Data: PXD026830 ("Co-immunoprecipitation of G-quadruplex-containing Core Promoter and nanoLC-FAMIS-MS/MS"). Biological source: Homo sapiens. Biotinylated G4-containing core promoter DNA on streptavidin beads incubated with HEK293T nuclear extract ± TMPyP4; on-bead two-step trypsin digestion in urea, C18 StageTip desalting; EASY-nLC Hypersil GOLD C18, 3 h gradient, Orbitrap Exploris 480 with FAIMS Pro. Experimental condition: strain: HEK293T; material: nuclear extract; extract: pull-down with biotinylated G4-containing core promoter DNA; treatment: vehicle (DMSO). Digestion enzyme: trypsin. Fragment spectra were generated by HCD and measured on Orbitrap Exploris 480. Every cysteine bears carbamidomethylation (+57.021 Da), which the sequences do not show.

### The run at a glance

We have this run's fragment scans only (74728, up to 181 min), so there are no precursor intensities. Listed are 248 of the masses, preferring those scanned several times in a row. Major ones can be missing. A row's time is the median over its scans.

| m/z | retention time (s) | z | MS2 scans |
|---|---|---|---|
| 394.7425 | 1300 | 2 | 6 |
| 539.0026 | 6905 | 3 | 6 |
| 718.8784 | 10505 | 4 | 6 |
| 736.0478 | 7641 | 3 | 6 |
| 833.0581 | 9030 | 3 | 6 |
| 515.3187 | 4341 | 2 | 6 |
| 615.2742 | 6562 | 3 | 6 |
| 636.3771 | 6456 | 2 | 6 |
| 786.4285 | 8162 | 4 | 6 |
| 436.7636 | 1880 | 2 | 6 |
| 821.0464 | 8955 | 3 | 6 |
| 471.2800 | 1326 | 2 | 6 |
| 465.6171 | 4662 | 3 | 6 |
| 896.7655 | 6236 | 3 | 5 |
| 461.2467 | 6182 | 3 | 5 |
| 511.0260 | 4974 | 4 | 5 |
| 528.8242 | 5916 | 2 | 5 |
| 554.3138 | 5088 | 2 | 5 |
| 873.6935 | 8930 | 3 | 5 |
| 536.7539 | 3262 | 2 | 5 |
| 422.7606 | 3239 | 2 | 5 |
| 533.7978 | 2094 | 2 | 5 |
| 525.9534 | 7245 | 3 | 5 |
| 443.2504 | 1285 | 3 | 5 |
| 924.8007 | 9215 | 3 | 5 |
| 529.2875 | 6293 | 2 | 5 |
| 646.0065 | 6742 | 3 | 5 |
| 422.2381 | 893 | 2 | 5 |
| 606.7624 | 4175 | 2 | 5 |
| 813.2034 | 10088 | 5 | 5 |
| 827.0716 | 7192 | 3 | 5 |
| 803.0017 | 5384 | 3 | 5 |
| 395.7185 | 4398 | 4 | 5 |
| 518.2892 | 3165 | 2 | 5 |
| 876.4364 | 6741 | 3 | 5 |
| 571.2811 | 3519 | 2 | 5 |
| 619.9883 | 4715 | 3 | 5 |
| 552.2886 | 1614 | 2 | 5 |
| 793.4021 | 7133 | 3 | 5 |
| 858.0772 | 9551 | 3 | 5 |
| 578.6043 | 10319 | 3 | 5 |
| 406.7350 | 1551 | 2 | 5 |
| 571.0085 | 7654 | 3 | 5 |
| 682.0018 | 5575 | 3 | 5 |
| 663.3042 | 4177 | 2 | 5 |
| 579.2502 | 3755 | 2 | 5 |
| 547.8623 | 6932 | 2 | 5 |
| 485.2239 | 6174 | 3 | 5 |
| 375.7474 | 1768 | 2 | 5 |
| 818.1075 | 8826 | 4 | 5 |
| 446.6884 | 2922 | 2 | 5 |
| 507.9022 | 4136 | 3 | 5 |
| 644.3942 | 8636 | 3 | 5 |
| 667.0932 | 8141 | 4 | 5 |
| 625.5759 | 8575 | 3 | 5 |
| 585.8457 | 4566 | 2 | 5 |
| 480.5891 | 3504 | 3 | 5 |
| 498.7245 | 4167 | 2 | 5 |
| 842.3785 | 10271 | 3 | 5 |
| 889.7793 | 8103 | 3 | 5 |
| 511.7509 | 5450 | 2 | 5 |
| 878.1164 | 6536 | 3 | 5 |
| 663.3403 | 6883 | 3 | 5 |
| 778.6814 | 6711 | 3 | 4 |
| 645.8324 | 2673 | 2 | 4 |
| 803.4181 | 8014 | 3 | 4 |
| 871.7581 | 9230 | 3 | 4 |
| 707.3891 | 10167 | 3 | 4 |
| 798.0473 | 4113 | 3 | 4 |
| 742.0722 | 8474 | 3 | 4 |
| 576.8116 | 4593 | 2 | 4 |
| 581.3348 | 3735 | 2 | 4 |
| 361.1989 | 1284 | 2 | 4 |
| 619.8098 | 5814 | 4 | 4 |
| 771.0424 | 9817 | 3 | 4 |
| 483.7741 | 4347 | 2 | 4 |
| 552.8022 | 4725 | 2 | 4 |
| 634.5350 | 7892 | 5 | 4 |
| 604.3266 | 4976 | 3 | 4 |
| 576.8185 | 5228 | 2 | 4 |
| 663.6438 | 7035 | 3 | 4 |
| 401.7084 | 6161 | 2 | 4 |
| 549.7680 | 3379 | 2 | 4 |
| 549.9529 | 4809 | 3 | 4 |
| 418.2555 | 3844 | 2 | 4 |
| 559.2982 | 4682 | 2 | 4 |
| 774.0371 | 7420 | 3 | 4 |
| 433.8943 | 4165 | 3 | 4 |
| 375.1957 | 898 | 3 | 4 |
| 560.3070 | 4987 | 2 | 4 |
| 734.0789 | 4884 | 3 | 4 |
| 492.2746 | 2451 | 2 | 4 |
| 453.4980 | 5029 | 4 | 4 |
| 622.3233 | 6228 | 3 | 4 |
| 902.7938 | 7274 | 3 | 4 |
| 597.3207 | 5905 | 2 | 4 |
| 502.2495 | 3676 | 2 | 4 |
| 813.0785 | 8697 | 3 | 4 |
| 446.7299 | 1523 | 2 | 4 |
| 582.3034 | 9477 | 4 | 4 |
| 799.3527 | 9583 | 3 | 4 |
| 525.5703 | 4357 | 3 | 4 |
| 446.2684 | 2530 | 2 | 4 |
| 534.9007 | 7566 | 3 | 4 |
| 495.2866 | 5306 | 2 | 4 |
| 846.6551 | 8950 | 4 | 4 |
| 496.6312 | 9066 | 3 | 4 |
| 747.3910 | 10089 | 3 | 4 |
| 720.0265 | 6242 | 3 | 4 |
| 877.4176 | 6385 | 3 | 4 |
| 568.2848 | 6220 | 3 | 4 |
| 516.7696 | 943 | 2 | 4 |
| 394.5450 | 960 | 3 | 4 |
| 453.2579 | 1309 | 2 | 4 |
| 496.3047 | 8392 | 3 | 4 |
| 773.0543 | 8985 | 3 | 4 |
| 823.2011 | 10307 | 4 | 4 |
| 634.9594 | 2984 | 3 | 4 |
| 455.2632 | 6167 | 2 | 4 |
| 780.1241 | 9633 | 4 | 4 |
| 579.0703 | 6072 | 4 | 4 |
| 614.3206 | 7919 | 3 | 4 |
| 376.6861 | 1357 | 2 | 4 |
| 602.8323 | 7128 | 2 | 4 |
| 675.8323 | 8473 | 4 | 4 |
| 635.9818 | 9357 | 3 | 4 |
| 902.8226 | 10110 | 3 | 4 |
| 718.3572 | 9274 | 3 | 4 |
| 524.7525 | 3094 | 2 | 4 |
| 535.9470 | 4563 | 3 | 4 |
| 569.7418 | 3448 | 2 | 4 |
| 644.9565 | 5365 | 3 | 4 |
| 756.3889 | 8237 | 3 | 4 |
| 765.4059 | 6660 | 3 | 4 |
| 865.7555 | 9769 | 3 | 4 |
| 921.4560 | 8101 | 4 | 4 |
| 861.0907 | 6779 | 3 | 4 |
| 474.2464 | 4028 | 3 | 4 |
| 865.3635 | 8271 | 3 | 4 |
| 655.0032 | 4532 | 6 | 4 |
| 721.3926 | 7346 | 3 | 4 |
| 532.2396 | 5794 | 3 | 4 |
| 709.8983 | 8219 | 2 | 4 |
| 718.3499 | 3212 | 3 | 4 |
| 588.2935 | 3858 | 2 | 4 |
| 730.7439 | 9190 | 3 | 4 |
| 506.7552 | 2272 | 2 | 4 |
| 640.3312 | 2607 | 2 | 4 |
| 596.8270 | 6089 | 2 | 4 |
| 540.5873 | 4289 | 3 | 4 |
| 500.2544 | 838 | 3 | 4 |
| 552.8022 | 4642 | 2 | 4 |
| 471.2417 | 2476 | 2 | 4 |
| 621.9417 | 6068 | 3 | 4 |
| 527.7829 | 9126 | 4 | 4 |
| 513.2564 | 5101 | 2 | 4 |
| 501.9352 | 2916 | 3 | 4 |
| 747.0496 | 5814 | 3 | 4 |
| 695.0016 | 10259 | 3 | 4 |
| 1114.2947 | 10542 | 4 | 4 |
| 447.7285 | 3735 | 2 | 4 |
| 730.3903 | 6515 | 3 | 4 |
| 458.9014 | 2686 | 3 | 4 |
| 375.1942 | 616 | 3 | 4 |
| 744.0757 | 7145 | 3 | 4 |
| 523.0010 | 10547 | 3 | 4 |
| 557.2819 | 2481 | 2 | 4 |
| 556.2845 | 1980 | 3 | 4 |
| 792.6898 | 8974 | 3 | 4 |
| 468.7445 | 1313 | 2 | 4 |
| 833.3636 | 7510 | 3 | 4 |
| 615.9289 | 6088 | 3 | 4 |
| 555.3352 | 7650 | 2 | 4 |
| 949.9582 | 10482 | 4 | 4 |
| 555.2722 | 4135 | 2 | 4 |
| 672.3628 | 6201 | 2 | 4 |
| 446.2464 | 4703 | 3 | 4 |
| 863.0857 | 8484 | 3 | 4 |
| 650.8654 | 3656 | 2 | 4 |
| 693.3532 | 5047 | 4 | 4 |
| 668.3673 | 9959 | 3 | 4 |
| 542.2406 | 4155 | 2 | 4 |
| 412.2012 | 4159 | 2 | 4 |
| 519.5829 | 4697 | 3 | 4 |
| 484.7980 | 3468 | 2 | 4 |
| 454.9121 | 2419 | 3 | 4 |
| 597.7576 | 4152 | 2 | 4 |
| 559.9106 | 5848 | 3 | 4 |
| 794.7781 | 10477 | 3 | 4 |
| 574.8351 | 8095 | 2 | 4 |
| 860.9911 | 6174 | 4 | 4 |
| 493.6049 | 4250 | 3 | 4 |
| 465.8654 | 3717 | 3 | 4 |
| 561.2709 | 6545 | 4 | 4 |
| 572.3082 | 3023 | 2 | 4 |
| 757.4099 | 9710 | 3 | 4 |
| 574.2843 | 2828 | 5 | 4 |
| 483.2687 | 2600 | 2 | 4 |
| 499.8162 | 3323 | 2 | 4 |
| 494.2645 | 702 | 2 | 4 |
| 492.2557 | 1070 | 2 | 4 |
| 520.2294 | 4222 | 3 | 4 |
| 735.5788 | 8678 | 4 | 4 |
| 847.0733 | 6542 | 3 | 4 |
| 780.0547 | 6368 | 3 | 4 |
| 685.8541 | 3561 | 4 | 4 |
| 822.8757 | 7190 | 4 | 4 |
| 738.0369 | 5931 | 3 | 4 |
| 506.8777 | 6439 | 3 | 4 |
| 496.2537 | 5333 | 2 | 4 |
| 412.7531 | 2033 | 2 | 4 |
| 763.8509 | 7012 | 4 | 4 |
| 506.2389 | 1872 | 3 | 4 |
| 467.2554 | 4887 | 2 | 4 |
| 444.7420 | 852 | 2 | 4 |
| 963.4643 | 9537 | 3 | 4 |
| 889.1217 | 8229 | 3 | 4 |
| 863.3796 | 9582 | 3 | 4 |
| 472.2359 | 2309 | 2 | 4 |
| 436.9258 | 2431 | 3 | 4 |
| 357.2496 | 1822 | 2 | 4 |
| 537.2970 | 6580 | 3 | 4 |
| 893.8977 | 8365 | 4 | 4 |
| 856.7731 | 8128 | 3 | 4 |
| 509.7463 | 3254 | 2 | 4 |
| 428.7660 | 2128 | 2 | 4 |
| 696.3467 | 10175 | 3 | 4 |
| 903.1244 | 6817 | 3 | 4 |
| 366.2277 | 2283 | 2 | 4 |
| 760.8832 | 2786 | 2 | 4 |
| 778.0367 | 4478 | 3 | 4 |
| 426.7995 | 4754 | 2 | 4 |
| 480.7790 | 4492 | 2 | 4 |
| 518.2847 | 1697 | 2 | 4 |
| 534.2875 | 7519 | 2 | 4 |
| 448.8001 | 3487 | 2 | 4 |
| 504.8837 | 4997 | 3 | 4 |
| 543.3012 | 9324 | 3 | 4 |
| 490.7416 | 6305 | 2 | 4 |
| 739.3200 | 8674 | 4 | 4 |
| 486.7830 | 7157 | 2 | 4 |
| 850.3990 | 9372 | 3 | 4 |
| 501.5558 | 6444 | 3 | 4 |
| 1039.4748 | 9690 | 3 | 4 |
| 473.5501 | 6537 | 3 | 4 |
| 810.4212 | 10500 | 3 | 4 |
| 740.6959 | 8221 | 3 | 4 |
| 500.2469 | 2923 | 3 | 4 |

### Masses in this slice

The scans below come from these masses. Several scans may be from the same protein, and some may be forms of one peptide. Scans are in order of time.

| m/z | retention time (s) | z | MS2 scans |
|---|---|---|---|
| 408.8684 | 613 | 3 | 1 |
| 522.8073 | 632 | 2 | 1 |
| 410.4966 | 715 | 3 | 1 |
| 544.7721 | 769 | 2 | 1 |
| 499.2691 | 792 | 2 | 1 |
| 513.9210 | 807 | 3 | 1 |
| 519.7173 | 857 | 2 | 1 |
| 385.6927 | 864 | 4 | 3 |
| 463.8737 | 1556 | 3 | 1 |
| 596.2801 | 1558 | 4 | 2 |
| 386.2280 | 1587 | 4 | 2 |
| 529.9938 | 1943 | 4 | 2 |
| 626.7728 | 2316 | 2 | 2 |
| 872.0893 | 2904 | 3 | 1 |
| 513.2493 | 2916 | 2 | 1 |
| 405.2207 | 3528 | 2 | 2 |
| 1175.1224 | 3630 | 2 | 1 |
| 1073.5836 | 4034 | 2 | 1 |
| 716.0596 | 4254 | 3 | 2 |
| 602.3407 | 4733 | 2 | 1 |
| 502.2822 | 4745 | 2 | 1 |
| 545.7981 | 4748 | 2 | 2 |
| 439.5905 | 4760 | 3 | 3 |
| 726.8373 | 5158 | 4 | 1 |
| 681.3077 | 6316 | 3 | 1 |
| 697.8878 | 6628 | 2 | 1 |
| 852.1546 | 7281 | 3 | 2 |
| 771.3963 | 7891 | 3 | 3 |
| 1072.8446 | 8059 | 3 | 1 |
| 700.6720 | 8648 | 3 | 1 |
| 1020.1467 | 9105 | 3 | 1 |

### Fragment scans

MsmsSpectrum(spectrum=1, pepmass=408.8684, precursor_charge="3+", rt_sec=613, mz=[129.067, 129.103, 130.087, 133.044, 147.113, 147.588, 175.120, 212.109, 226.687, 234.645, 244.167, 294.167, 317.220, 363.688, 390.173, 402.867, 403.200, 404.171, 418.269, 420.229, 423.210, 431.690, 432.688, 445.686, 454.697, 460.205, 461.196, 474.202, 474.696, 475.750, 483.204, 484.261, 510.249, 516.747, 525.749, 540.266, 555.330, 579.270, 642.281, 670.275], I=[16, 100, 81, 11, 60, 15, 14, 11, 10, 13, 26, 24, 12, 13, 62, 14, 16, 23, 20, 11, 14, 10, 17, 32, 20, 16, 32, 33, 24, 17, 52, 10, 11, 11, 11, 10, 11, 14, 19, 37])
Ranking:
#1 RHESCHTGIK	0.99
Protein: Vascular endothelial zinc finger 1 (VEZF1, Q14119)
What each peak is:
129.103 → y1-H2O
130.087 → y1-NH3
133.044 → immonium C(cam)
147.113 → y1
147.588 → b2++
212.109 → b3++
294.167 → b2
317.220 → y3
402.867 → prec-H2O+++
403.200 → prec-NH3+++
404.171 → b6++
418.269 → y4
423.210 → b3
445.686 → b7-H2O++
454.697 → b7++
474.202 → b8-H2O++
474.696 → b8-NH3++
483.204 → b8++
510.249 → b4
525.749 → y9-H2O++
555.330 → y5
642.281 → a5
670.275 → b5

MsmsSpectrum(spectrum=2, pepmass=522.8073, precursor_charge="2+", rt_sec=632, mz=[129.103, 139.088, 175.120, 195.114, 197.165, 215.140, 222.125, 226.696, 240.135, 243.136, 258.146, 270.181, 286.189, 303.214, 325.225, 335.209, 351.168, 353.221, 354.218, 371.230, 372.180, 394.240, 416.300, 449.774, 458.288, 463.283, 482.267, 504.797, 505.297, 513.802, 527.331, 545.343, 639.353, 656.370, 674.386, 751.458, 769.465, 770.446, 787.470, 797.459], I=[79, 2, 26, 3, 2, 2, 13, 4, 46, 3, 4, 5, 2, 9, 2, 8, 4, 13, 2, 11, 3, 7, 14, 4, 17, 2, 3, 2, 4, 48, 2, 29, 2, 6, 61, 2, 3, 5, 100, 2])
Ranking:
#1 EKLEELKR	0.90
What each peak is:
175.120 → y1
215.140 → internal LE-CO
240.135 → b2-H2O
243.136 → internal LE
258.146 → b2
286.189 → y2-NH3
303.214 → y2
353.221 → b3-H2O
371.230 → b3
372.180 → internal LEE
394.240 → y6++
416.300 → y3
449.774 → y7-NH3++
458.288 → y7++
482.267 → b4-H2O
513.802 → prec-H2O++
527.331 → y4-H2O
545.343 → y4
656.370 → y5-H2O
674.386 → y5
769.465 → y6-H2O
770.446 → y6-NH3
787.470 → y6

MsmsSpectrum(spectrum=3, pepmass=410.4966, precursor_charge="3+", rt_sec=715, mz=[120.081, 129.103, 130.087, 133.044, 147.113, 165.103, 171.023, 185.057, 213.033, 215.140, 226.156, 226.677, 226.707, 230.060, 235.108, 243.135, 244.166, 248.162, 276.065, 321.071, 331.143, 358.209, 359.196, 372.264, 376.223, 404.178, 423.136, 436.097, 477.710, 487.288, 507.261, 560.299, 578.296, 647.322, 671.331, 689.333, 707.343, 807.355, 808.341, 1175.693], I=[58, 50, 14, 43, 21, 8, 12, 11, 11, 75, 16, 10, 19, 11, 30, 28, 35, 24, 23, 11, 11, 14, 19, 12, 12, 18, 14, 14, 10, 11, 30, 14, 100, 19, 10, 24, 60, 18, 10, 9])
Ranking:
#1 CDFCCDKPK	0.99
Protein: Methyl-CpG-binding domain protein 1 (MBD1, Q9UIS9)
What each peak is:
120.081 → immonium F
129.103 → y1-H2O
130.087 → y1-NH3
133.044 → a1
147.113 → y1
226.156 → y2-H2O
244.166 → y2
276.065 → b2
372.264 → y3
404.178 → y6++
423.136 → b3
436.097 → internal CCD
477.710 → y7++
487.288 → y4
647.322 → y5
807.355 → y6

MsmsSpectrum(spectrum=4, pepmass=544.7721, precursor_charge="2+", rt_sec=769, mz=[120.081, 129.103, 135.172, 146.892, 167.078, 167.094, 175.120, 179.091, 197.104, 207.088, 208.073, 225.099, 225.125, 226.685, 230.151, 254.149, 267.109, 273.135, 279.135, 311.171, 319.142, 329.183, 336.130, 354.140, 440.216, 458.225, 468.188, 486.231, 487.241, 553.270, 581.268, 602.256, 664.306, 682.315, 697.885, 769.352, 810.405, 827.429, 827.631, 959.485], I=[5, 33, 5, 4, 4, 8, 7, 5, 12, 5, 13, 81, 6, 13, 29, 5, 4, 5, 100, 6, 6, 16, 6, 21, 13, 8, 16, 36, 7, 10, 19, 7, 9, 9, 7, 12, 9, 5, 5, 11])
Ranking:
#1 SHEGGITKPY	0.99
Protein: Vascular endothelial zinc finger 1 (VEZF1, Q14119)
What each peak is:
197.104 → a2
207.088 → b2-H2O
225.099 → b2
230.151 → internal TK
267.109 → internal HE
279.135 → y2
329.183 → internal GGIT
336.130 → b3-H2O
354.140 → b3
468.188 → b5
553.270 → a6
581.268 → b6
664.306 → b7-H2O
682.315 → b7
810.405 → b8

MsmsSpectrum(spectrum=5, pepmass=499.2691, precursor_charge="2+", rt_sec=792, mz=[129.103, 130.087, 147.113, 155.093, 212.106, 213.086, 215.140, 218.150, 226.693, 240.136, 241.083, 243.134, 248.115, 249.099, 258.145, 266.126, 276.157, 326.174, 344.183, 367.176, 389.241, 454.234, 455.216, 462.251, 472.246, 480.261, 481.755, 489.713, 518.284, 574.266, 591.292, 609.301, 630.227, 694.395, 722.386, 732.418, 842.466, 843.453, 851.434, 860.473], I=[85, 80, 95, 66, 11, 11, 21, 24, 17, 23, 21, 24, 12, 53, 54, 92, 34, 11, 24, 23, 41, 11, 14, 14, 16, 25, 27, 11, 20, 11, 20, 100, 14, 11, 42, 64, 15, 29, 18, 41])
Ranking:
#1 HQTLELEK	0.99
Protein: Homeobox protein Hox-A9 (HOXA9, P31269) (or a close relative)
What each peak is:
129.103 → y1-H2O
130.087 → y1-NH3
147.113 → y1
215.140 → internal TL
243.134 → internal LE
248.115 → b2-H2O
249.099 → b2-NH3
258.145 → y2-H2O
266.126 → b2
276.157 → y2
326.174 → internal TLE-H2O
344.183 → internal TLE
367.176 → b3
389.241 → y3
462.251 → b4-H2O
480.261 → b4
518.284 → y4
591.292 → b5-H2O
609.301 → b5
694.395 → a6
722.386 → b6
732.418 → y6
842.466 → y7-H2O
843.453 → y7-NH3
851.434 → b7
860.473 → y7

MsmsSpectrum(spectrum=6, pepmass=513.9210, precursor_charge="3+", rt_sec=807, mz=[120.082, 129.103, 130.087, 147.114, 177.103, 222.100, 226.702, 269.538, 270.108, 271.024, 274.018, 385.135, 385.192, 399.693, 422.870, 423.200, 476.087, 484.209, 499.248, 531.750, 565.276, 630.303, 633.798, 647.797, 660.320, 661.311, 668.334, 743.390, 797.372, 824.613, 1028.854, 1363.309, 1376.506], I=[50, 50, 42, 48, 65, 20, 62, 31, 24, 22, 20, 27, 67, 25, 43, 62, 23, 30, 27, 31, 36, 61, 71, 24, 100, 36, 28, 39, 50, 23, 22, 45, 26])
Ranking:
#1 GFSRPDHLSCHVK	0.99
Protein: Vascular endothelial zinc finger 1 (VEZF1, Q14119)
What each peak is:
120.082 → immonium F
129.103 → y1-H2O
130.087 → y1-NH3
147.114 → y1
177.103 → a2
499.248 → b9++
630.303 → y5
647.797 → b11++
660.320 → b6
668.334 → y11++
743.390 → y6
797.372 → b7

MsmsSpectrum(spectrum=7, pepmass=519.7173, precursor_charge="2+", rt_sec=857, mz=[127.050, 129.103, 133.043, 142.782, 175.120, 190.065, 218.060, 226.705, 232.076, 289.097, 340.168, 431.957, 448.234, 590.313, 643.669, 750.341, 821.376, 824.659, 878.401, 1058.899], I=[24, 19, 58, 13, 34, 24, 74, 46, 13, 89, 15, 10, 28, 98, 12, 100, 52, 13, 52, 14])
Ranking:
#1 CGACAACLR	0.99
Protein: Methyl-CpG-binding domain protein 1 (MBD1, Q9UIS9)
What each peak is:
133.043 → a1
175.120 → y1
190.065 → a2
218.060 → b2
232.076 → internal AC
289.097 → b3
448.234 → y3
590.313 → y5
750.341 → y6
821.376 → y7
878.401 → y8

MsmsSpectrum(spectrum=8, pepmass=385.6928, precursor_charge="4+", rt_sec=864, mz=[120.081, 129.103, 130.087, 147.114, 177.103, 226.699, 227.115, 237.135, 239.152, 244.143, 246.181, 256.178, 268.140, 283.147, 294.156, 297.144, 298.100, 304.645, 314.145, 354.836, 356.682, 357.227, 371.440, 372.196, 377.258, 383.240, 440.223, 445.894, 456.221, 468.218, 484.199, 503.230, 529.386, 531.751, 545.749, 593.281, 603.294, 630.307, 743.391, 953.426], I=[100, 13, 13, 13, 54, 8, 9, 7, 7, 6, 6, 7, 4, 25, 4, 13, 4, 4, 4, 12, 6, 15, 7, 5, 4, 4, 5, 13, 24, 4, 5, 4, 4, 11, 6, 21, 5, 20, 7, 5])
The same neutral mass as scan 6, in a different charge state. The peaks in common include that scan's y1, y5 and y6.
Ranking:
#1 GFSRPDHLSCHVK	0.99
Protein: Vascular endothelial zinc finger 1 (VEZF1, Q14119)
What each peak is:
120.081 → immonium F
129.103 → y1-H2O
130.087 → y1-NH3
147.114 → y1
177.103 → a2
237.135 → internal HV
244.143 → internal SR
246.181 → y2
294.156 → y7+++
298.100 → internal CH
371.440 → y12++++
372.196 → y6++
383.240 → y3
445.894 → y11+++
456.221 → internal SRPD
484.199 → internal SCHV
630.307 → y5
743.391 → y6

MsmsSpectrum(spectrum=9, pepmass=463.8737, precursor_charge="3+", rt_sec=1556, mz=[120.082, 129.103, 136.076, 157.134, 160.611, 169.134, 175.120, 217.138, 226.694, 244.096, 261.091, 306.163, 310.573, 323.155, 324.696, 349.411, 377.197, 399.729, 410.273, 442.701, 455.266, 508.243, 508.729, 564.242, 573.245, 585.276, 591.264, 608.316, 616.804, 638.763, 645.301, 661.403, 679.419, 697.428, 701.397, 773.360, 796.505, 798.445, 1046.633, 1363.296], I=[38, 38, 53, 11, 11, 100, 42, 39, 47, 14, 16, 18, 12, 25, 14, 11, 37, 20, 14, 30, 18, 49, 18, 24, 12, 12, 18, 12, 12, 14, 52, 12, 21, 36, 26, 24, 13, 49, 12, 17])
Ranking:
#1 LMEDQQHMAMR	0.99
Protein: MHC class II regulatory factor RFX1 (RFX1, P22670)
What each peak is:
175.120 → y1
217.138 → a2
306.163 → y2
323.155 → y5++
377.197 → y3
442.701 → y7-NH3++
508.243 → y4
508.729 → y8++
564.242 → y9-H2O++
573.245 → y9++
638.763 → y10++
645.301 → y5
773.360 → y6

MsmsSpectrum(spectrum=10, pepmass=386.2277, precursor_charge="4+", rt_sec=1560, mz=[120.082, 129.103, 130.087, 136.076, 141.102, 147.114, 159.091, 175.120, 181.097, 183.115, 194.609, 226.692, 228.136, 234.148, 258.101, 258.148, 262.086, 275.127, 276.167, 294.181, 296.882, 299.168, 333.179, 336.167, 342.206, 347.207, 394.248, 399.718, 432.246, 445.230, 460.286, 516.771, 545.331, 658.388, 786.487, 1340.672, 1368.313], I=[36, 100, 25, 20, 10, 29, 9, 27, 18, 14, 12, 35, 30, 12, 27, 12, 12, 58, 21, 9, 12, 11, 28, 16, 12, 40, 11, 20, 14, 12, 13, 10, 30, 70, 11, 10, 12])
Ranking:
#1 HHLGPTLKPTLATR	0.99
Protein: Methyl-CpG-binding domain protein 1 (MBD1, Q9UIS9)
What each peak is:
175.120 → y1
194.609 → b3++
275.127 → b2
276.167 → y2
347.207 → y3
445.230 → b4
460.286 → y4
658.388 → y6
786.487 → y7

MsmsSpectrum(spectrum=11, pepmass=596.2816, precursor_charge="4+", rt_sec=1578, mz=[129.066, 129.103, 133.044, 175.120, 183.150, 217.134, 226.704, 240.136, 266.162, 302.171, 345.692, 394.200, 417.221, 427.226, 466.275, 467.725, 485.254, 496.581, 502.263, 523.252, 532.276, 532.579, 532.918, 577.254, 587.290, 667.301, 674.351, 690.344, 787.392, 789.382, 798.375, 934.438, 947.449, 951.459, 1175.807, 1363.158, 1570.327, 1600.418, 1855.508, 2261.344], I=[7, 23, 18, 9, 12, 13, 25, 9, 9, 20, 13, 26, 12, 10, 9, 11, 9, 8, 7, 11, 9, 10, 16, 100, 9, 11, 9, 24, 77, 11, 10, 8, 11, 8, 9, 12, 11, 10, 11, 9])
Ranking:
#1 HKLSHSDEKPFECPICNQR	0.99
Protein: Vascular endothelial zinc finger 1 (VEZF1, Q14119)
What each peak is:
133.044 → immonium C(cam)
175.120 → y1
266.162 → b2
302.171 → b5++
345.692 → b6++
394.200 → y6++
417.221 → y3
466.275 → b4
467.725 → b8++
523.252 → b9-NH3++
532.579 → b13+++
532.918 → b13+++ 13C
577.254 → y4
690.344 → y5
787.392 → y6
789.382 → y12++
798.375 → b13++
934.438 → b8

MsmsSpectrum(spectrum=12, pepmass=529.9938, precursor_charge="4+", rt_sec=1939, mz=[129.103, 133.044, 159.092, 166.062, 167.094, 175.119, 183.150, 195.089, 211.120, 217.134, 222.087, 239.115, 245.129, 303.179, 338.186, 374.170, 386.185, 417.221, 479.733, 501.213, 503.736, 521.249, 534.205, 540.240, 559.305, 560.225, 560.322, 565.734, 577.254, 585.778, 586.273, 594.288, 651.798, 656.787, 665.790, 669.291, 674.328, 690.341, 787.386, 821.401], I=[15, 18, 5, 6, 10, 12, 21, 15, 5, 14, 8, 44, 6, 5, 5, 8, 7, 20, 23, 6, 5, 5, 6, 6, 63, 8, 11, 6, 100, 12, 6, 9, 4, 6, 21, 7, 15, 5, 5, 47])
Against scan 11, this peptide measures about 265.15 Da lighter. Shared peaks include scan 11's y1, y3, y4, y5 and y6. Moved by the same mass, divided by the ion's charge: that scan's b8 to 669.291 (b6 here), b13++ to 665.790 (b11++ here).
Ranking:
#1 LSHSDEKPFECPICNQR	0.99
Protein: Vascular endothelial zinc finger 1 (VEZF1, Q14119)
What each peak is:
133.044 → immonium C(cam)
175.119 → y1
303.179 → y2
338.186 → b3
374.170 → internal PFE
417.221 → y3
521.249 → b9++
534.205 → internal PFEC
540.240 → b5
560.225 → y4-NH3
577.254 → y4
585.778 → b10++
651.798 → y10-H2O++
656.787 → b11-H2O++
665.790 → b11++
669.291 → b6
690.341 → y5
787.386 → y6

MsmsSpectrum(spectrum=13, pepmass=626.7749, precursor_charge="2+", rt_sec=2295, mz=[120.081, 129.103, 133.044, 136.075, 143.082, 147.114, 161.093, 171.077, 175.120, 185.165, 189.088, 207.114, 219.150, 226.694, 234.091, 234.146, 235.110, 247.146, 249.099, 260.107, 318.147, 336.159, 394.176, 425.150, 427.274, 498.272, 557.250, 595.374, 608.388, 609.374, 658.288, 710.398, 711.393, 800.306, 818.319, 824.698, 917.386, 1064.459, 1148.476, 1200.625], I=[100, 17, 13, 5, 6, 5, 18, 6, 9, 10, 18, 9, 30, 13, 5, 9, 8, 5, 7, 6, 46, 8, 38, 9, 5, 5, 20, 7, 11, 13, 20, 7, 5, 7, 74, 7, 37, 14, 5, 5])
Ranking:
#1 TSFVCTYCSK	0.90
Protein: Vascular endothelial zinc finger 1 (VEZF1, Q14119)
What each peak is:
120.081 → immonium F
129.103 → y1-H2O
133.044 → immonium C(cam)
136.075 → immonium Y
147.114 → y1
161.093 → a2
171.077 → b2-H2O
189.088 → b2
207.114 → internal SF-CO
219.150 → internal FV-CO
234.146 → y2
235.110 → internal SF
247.146 → internal FV
260.107 → internal VC
318.147 → b3-H2O
336.159 → b3
394.176 → y3
425.150 → internal CTY
658.288 → y5
800.306 → y6-H2O
818.319 → y6
917.386 → y7
1064.459 → y8

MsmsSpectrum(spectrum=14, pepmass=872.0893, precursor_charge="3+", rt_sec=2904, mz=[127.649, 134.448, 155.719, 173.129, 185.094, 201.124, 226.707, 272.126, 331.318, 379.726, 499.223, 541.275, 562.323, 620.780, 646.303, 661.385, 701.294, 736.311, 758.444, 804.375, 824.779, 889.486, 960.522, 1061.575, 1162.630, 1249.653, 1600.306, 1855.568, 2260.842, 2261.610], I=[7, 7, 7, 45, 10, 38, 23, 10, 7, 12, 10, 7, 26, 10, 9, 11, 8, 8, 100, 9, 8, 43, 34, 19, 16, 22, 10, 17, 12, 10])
Ranking:
#1 TVTTSSSGTNPSSSASTTAMPVTQSVK	0.90
Protein: Vascular endothelial zinc finger 1 (VEZF1, Q14119)
What each peak is:
173.129 → a2
185.094 → internal PS
201.124 → b2
272.126 → internal PSS
379.726 → y7++
562.323 → y5
646.303 → b7-H2O
661.385 → y6
758.444 → y7
804.375 → b9-H2O
889.486 → y8
960.522 → y9
1061.575 → y10
1162.630 → y11
1249.653 → y12

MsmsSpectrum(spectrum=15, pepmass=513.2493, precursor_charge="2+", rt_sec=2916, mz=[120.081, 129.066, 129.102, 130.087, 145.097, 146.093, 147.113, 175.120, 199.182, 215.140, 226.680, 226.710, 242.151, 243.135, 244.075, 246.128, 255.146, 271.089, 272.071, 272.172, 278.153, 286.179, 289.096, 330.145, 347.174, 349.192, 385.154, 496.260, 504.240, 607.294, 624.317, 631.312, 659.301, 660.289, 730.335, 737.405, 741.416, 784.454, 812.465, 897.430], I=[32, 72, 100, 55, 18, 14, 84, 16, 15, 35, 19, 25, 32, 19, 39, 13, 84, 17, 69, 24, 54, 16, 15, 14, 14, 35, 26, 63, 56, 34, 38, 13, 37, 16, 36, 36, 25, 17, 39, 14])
Ranking:
#1 QCLQFAMK	0.99
Protein: Methyl-CpG-binding domain protein 1 (MBD1, Q9UIS9)
What each peak is:
120.081 → immonium F
129.102 → y1-H2O
130.087 → y1-NH3
147.113 → y1
242.151 → internal LQ
271.089 → b2-H2O
272.071 → b2-NH3
278.153 → y2
289.096 → b2
347.174 → internal QFA
349.192 → y3
385.154 → b3-NH3
496.260 → y4
504.240 → prec-H2O++
607.294 → y5-NH3
624.317 → y5
659.301 → b5-H2O
660.289 → b5-NH3
730.335 → b6-H2O
737.405 → y6
897.430 → y7

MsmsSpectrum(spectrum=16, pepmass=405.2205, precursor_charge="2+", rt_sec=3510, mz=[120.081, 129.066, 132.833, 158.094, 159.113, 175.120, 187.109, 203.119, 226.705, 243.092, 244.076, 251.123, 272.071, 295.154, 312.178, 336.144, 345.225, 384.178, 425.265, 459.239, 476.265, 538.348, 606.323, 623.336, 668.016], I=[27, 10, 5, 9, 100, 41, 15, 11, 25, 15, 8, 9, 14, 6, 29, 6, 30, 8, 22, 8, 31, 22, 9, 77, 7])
Ranking:
#1 SVFMGLR	0.70
Protein: MHC class II regulatory factor RFX1 (RFX1, P22670) (or a close relative), if the peptide is right
What each peak is:
120.081 → immonium F
158.094 → y1-NH3
159.113 → a2
175.120 → y1
187.109 → b2
345.225 → y3
459.239 → y4-NH3
476.265 → y4
623.336 → y5

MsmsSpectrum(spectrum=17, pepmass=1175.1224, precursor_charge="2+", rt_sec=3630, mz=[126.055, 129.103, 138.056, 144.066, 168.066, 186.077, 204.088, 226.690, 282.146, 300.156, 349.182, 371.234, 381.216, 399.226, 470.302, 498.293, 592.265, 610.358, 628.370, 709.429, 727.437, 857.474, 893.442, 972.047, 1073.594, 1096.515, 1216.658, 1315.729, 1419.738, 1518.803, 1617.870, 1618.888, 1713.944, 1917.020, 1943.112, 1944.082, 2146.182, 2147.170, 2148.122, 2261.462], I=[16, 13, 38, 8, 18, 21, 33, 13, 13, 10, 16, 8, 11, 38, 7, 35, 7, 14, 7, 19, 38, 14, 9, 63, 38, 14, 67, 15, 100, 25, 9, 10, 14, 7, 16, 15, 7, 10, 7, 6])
Ranking: unassigned

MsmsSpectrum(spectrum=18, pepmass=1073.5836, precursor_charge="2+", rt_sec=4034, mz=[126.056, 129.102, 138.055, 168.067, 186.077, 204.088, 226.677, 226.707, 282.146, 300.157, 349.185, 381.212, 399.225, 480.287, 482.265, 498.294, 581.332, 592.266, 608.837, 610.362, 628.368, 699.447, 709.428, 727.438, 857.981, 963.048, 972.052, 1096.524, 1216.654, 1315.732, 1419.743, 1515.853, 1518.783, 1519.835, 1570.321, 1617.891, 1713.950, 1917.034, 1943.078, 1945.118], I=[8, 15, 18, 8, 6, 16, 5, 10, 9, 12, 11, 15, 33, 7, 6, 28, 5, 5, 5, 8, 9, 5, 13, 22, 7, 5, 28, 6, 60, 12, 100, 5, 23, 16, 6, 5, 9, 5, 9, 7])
Ranking: no reliable match

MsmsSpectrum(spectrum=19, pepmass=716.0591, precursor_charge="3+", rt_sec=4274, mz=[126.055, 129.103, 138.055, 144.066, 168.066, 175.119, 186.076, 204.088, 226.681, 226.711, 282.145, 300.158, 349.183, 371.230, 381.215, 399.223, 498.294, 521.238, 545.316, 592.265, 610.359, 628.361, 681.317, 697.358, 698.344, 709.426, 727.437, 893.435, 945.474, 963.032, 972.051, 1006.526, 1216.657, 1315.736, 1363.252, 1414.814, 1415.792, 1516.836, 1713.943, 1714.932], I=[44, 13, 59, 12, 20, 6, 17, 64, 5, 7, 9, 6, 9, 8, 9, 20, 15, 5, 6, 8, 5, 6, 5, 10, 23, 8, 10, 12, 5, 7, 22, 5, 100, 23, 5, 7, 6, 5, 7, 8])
Ranking:
#1 KTPTTVVPLISTIAGDSSR with O-linked sugar of composition HexNAc1 (+203.079 Da); the site is not settled	0.90
Protein: Vascular endothelial zinc finger 1 (VEZF1, Q14119)
What each peak is:
138.055 → HexNAc fragment
144.066 → HexNAc fragment
168.066 → HexNAc-2H2O
175.119 → y1
186.076 → HexNAc-H2O
204.088 → HexNAc
282.145 → internal TPT-H2O
300.158 → internal TPT
349.183 → y3
399.223 → internal PTTV
498.294 → internal PTTVV
521.238 → y5
592.265 → y6
610.359 → b6-H2O
628.361 → b6
709.426 → b7-H2O
727.437 → b7
893.435 → y9
972.051 → Y0++
1006.526 → y10
1216.657 → y12
1315.736 → y13
1414.814 → y14
1713.943 → y17
1714.932 → y17 13C

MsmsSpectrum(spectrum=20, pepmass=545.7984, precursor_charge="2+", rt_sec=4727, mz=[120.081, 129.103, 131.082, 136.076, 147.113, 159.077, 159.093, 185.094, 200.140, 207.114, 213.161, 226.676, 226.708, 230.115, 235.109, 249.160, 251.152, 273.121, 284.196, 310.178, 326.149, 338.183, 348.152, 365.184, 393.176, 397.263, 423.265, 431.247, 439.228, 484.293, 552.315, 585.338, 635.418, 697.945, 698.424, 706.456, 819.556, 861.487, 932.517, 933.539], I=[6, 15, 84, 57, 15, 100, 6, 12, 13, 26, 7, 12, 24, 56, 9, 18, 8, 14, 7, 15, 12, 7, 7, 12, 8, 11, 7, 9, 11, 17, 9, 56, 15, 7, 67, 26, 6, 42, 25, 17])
Ranking:
#1 SAAYITSHLK	0.99
Protein: Vascular endothelial zinc finger 1 (VEZF1, Q14119)
What each peak is:
129.103 → y1-H2O
131.082 → a2
136.076 → immonium Y
147.113 → y1
159.077 → b2
207.114 → internal AY-CO
230.115 → b3
235.109 → internal AY
251.152 → internal HL
326.149 → internal TSH
338.183 → internal SHL
365.184 → a4
393.176 → b4
431.247 → y7++
484.293 → y4
585.338 → y5
698.424 → y6
861.487 → y7
932.517 → y8

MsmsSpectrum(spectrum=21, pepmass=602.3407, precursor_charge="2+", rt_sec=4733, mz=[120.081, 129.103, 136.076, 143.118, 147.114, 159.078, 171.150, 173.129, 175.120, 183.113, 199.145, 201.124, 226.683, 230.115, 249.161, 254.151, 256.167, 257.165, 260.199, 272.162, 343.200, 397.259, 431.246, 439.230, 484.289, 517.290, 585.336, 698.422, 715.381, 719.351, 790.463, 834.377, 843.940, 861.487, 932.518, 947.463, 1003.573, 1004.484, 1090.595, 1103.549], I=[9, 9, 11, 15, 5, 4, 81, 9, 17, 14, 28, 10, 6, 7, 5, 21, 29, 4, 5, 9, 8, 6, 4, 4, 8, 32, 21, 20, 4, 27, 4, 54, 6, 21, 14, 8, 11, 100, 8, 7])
Compared with scan 20, the neutral mass is about 113.08 Da heavier. Recurring here: that scan's y1, y4, y5, y6, y7, y7++ and y8. Moved by the same mass: scan 20's b2 to 272.162 (b3 here), b3 to 343.200 (b4 here).
Ranking:
#1 LSAAYITSHLK	0.99
Protein: Vascular endothelial zinc finger 1 (VEZF1, Q14119)
What each peak is:
129.103 → y1-H2O
136.076 → immonium Y
147.114 → y1
173.129 → a2
183.113 → b2-H2O
201.124 → b2
230.115 → internal SAA
254.151 → b3-H2O
260.199 → y2
272.162 → b3
343.200 → b4
397.259 → y3
431.246 → y7++
439.230 → internal ITSH
484.289 → y4
585.336 → y5
698.422 → y6
861.487 → y7
932.518 → y8
1003.573 → y9
1090.595 → y10

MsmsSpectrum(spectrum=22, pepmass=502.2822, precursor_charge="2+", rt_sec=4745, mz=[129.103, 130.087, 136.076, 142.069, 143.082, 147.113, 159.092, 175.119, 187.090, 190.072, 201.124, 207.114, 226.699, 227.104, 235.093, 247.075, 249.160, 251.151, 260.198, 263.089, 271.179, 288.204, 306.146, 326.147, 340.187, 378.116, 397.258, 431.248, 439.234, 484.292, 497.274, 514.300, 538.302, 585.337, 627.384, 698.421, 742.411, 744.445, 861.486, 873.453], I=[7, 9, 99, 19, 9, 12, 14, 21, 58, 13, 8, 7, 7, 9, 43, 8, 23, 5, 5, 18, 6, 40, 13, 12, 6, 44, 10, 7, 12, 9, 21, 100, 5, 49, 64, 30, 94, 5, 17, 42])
Against scan 20, this peptide measures about 87.03 Da lighter. Shared peaks include that scan's y1, y4, y5, y6, y7 and y7++. Moved by the same mass: that scan's b3 to 143.082 (b2 here), b4 to 306.146 (b3 here).
Ranking:
#1 AAYITSHLK	0.99
Protein: Vascular endothelial zinc finger 1 (VEZF1, Q14119)
What each peak is:
129.103 → y1-H2O
130.087 → y1-NH3
136.076 → immonium Y
143.082 → b2
147.113 → y1
260.198 → y2
306.146 → b3
326.147 → internal TSH
397.258 → y3
431.248 → y7++
439.234 → internal ITSH
484.292 → y4
585.337 → y5
698.421 → y6
861.486 → y7

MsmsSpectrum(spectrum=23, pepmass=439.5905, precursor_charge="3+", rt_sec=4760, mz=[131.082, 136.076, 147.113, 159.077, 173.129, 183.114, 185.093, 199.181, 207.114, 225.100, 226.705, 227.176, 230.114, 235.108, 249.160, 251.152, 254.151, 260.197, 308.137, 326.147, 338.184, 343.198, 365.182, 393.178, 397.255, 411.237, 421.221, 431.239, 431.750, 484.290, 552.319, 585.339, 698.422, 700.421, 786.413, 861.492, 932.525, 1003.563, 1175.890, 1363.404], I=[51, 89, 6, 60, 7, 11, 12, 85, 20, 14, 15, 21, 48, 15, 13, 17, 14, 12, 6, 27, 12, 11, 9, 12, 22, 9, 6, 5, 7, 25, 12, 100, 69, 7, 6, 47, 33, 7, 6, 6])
Compared with scan 21, this peptide measures about 113.08 Da heavier. Recurring here: scan 21's y2, y3, y4, y5, y6, y7, y8 and y9.
Ranking:
#1 LLSAAYITSHLK	0.99
Protein: Vascular endothelial zinc finger 1 (VEZF1, Q14119)
What each peak is:
131.082 → internal SA-CO
136.076 → immonium Y
147.113 → y1
159.077 → internal SA
199.181 → a2
207.114 → internal AY-CO
225.100 → internal SH
227.176 → b2
230.114 → internal SAA
235.108 → internal AY
251.152 → internal HL
260.197 → y2
308.137 → internal TSH-H2O
326.147 → internal TSH
338.184 → internal SHL
343.198 → internal LSAA
393.178 → internal SAAY
397.255 → y3
484.290 → y4
585.339 → y5
698.422 → y6
861.492 → y7
932.525 → y8
1003.563 → y9

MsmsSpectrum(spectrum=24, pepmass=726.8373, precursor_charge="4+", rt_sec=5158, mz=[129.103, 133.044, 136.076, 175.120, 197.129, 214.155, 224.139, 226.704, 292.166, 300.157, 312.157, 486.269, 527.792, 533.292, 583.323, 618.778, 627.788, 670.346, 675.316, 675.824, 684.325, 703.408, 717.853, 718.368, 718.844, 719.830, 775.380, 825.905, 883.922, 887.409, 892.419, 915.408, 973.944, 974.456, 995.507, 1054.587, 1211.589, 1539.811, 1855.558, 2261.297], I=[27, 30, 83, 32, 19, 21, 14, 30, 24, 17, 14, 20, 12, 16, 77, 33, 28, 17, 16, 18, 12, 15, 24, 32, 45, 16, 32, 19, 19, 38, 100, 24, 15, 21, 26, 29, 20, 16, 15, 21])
Ranking:
#1 RGDCPTLDTHTLSLTDYACGSPPVDR	0.90
Protein: Homeobox protein Hox-A9 (HOXA9, P31269)
What each peak is:
133.044 → immonium C(cam)
136.076 → immonium Y
175.120 → y1
197.129 → internal PV
292.166 → y5++
312.157 → internal PVD
486.269 → y4
583.323 → y5
618.778 → y11++
627.788 → b11++
670.346 → y6
675.316 → b12-H2O++
675.824 → b12-NH3++
684.325 → b12++
718.844 → b13-H2O++
775.380 → b14-H2O++
825.905 → y15++
883.922 → b16-NH3++
887.409 → y8
892.419 → b16++
915.408 → b8
973.944 → b17++

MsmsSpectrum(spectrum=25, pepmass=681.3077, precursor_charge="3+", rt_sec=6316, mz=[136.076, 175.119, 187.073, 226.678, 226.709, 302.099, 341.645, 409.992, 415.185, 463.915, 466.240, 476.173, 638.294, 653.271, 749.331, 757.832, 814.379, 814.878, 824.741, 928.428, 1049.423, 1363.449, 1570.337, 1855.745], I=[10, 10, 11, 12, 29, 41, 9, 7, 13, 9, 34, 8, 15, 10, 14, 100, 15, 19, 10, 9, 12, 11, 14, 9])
Ranking:
#1 ADDLLPLGDQTQDGDFGSR, carrying a sodium ion in place of a proton (+21.982 Da) at an undetermined site	0.40
Protein: U4/U6.U5 tri-snRNP-associated protein 1 (SART1, O43290), if the peptide is right
What each peak is:
175.119 → y1
187.073 → b2
302.099 → b3
415.185 → b4
466.240 → y4
638.294 → y6
757.832 → y14++
814.379 → y15++
814.878 → y15++ 13C
928.428 → y17++

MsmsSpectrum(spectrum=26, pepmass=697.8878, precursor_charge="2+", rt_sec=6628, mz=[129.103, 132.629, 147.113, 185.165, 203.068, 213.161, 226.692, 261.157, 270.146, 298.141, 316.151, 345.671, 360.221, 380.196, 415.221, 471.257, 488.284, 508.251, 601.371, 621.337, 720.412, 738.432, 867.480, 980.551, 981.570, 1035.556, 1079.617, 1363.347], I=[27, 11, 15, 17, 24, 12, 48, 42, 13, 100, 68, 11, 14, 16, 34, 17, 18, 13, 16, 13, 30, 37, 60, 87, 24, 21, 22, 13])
Ranking:
#1 DSLVIEHIQVNK	0.99
Protein: Large ribosomal subunit protein uL22 (RPL17, P18621)
What each peak is:
129.103 → y1-H2O
147.113 → y1
185.165 → internal LV-CO
203.068 → b2
213.161 → internal LV
261.157 → y2
298.141 → b3-H2O
316.151 → b3
360.221 → y3
380.196 → internal IEH
415.221 → b4
471.257 → y4-NH3
488.284 → y4
508.251 → internal EHIQ
601.371 → y5
738.432 → y6
867.480 → y7
980.551 → y8
1035.556 → b9
1079.617 → y9

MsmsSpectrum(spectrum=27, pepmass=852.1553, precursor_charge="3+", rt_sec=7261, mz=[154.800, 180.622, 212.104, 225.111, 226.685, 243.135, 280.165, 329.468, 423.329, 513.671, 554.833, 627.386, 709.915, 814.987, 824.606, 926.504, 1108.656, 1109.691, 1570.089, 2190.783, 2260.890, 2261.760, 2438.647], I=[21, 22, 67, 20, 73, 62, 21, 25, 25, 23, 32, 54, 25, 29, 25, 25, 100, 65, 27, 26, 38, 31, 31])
Ranking:
#1 LEISGPETVPLPNVPSIALPSKPAK	0.60
Protein: Charged multivesicular body protein 4b (CHMP4B, Q9H444), if the peptide is right
What each peak is:
243.135 → b2
554.833 → y11++
627.386 → y6
709.915 → y14++
814.987 → y16++
1108.656 → y11

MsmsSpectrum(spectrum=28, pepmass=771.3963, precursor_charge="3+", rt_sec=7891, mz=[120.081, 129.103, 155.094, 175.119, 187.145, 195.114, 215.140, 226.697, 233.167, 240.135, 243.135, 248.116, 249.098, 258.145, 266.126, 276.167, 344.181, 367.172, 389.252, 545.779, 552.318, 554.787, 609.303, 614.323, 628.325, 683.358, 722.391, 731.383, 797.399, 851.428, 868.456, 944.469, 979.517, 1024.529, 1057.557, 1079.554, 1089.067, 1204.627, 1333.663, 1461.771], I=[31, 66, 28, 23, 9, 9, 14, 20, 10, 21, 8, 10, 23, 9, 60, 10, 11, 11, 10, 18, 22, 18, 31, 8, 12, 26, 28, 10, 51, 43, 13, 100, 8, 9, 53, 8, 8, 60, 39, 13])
Relative to scan 5, this peptide measures about 1314.64 Da heavier. Shared peaks include scan 5's b2, b3, b5, b6 and b7. Shifted by that mass: that scan's y1 to 1461.771 (y11 here).
Ranking:
#1 HQTLELEKEFLFNMYLTR	0.99
Protein: Homeobox protein Hox-A9 (HOXA9, P31269) (or a close relative)
What each peak is:
120.081 → immonium F
175.119 → y1
187.145 → internal TL-CO
215.140 → internal TL
240.135 → internal EK-H2O
243.135 → internal LE
248.116 → b2-H2O
249.098 → b2-NH3
258.145 → internal EK
266.126 → b2
276.167 → y2
344.181 → internal TLE
367.172 → b3
389.252 → y3
545.779 → b9-H2O++
552.318 → y4
554.787 → b9++
609.303 → b5
628.325 → b10++
683.358 → y5
722.391 → b6
731.383 → y11++
797.399 → y6
851.428 → b7
944.469 → y7
979.517 → b8
1057.557 → y8
1079.554 → y17-NH3++
1204.627 → y9
1333.663 → y10
1461.771 → y11

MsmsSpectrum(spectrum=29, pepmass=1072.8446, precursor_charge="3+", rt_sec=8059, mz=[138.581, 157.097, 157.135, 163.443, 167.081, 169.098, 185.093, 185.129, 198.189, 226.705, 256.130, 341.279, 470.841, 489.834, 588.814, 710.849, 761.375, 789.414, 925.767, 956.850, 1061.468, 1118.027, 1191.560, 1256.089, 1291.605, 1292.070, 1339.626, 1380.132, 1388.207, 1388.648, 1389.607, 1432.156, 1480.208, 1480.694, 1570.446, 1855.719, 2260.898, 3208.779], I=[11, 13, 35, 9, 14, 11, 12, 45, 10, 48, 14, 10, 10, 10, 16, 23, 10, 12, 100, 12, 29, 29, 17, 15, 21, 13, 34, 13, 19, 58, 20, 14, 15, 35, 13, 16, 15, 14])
Ranking:
#1 ALAPSPPAEFIYYCVDEDELQ(+0.98)PYTNRR picked at isotope +1	0.45
#2 ALAPSPPAEFIYYCVDEDELQPYTN(+0.98)RR picked at isotope +1	0.45
Protein: Methyl-CpG-binding domain protein 1 (MBD1, Q9UIS9)
What each peak is for the leading candidate:
157.135 → a2
185.129 → b2
256.130 → internal APS
789.414 → y6-NH3
1061.468 → y16++
1118.027 → y17++
1191.560 → y18++
1256.089 → y19++
1291.605 → y20++
1380.132 → y22-NH3++
1388.648 → y22++
1432.156 → y23++
1480.694 → y24++

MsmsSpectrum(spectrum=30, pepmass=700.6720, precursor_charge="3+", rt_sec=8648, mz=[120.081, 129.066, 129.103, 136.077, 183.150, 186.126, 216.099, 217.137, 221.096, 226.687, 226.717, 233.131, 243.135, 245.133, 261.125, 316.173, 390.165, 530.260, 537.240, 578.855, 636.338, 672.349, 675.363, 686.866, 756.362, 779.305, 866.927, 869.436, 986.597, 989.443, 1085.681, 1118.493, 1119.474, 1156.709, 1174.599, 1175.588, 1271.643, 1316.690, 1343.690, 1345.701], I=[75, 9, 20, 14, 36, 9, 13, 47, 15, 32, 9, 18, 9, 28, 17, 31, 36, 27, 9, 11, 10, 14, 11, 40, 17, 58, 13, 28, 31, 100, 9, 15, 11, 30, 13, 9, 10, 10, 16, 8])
Ranking:
#1 TNGKEPELLEPIPYEFMA, carrying a sodium ion in place of a proton (+21.982 Da) at an undetermined site	0.40
Protein: Large ribosomal subunit protein eL21 (RPL21, P46778), if the peptide is right
What each peak is:
120.081 → immonium F
136.077 → immonium Y
216.099 → b2
221.096 → y2
390.165 → internal PYE
530.260 → b5
537.240 → internal PYEF
672.349 → b12++
756.362 → b7
866.927 → b15++
869.436 → b8
1118.493 → y9
1343.690 → b12

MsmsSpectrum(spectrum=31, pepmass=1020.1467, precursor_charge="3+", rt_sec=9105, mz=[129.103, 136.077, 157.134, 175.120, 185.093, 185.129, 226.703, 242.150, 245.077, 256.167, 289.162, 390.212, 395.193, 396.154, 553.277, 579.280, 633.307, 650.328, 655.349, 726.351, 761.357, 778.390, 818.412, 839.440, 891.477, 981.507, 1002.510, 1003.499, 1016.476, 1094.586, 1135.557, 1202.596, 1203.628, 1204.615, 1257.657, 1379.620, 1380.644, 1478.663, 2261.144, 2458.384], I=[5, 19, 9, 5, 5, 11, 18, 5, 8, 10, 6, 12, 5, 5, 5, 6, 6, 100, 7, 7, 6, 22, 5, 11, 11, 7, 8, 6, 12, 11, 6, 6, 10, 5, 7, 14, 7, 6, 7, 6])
Ranking:
#1 ALAPSPPAEFIYYCVDEDELQPYTNR	0.99
Protein: Methyl-CpG-binding domain protein 1 (MBD1, Q9UIS9)
What each peak is:
136.077 → immonium Y
157.134 → a2
175.120 → y1
185.093 → internal PS
185.129 → b2
242.150 → internal LQ
245.077 → internal DE
256.167 → b3
289.162 → y2
390.212 → y3
395.193 → internal PPAE
553.277 → y4
579.280 → internal PSPPAE
633.307 → y5-NH3
650.328 → y5
655.349 → internal PPAEFI
761.357 → y6-NH3
778.390 → y6
891.477 → y7
981.507 → b10
1002.510 → y8-H2O
1003.499 → y8-NH3
1094.586 → b11
1135.557 → y9
1257.657 → b12
1379.620 → y11

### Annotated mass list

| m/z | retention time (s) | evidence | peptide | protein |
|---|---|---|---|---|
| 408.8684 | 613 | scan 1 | RHESCHTGIK | VEZF1 |
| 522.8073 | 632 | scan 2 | EKLEELKR | - |
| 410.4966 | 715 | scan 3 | CDFCCDKPK | MBD1 |
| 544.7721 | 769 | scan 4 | SHEGGITKPY | VEZF1 |
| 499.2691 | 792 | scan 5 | HQTLELEK | HOXA9 (or a close relative) |
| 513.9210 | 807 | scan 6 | GFSRPDHLSCHVK | VEZF1 |
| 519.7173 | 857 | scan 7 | CGACAACLR | MBD1 |
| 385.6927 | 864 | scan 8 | GFSRPDHLSCHVK | VEZF1 |
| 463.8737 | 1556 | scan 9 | LMEDQQHMAMR | RFX1 |
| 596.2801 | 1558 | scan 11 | HKLSHSDEKPFECPICNQR | VEZF1 |
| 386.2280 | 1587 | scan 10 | HHLGPTLKPTLATR | MBD1 |
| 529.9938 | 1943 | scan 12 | LSHSDEKPFECPICNQR | VEZF1 |
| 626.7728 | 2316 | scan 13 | TSFVCTYCSK | VEZF1 |
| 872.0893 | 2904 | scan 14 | TVTTSSSGTNPSSSASTTAMPVTQSVK | VEZF1 |
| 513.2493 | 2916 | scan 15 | QCLQFAMK | MBD1 |
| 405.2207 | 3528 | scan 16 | SVFMGLR (uncertain) | RFX1 (or a close relative), if the peptide is right |
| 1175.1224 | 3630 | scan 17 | not assigned | - |
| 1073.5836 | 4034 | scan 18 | not assigned | - |
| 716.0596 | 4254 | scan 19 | KTPTTVVPLISTIAGDSSR and O-linked sugar of composition HexNAc1 (+203.079 Da), position not fixed by the fragments | VEZF1 |
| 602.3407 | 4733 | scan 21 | LSAAYITSHLK | VEZF1 |
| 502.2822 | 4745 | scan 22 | AAYITSHLK | VEZF1 |
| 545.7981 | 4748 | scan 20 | SAAYITSHLK | VEZF1 |
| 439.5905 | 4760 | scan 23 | LLSAAYITSHLK | VEZF1 |
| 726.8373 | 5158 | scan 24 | RGDCPTLDTHTLSLTDYACGSPPVDR | HOXA9 |
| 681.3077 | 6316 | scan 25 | ADDLLPLGDQTQDGDFGSR, carrying a sodium ion in place of a proton (+21.982 Da) at an undetermined site (only a guess) | SART1, if the peptide is right |
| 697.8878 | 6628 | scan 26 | DSLVIEHIQVNK | RPL17 |
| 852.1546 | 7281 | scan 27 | LEISGPETVPLPNVPSIALPSKPAK (uncertain) | CHMP4B, if the peptide is right |
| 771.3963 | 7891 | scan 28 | HQTLELEKEFLFNMYLTR | HOXA9 (or a close relative) |
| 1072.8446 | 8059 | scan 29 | ALAPSPPAEFIYYCVDEDELQ(+0.98)PYTNRR picked at isotope +1 (uncertain) | MBD1 |
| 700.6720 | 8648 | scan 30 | TNGKEPELLEPIPYEFMA with a sodium ion in place of a proton (+21.982 Da); the site is not settled (only a guess) | RPL21, if the peptide is right |
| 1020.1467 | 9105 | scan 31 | ALAPSPPAEFIYYCVDEDELQPYTNR | MBD1 |

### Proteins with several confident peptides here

- Scans 1, 4, 6, 8, 11, 12, 13, 14, 19, 20, 21, 22 and 23: 12 peptides of Vascular endothelial zinc finger 1 (VEZF1, Q14119). These scans cover residues 72-81, 91-100, 107-125, 138-164, 192-210, 223-232, 240-252 and 295-306 of its 521 residues.
- Scans 3, 7, 10, 15, 29 and 31: 6 peptides of Methyl-CpG-binding domain protein 1 (MBD1, Q9UIS9). These scans cover residues 307-333, 338-346, 353-361, 376-383 and 415-428 of its 605 residues.
- Scans 5, 24 and 28: 3 peptides of Homeobox protein Hox-A9 (HOXA9, P31269). These scans cover residues 141-166 and 216-233 of its 272 residues. 2 of the peptides could also come from a close relative.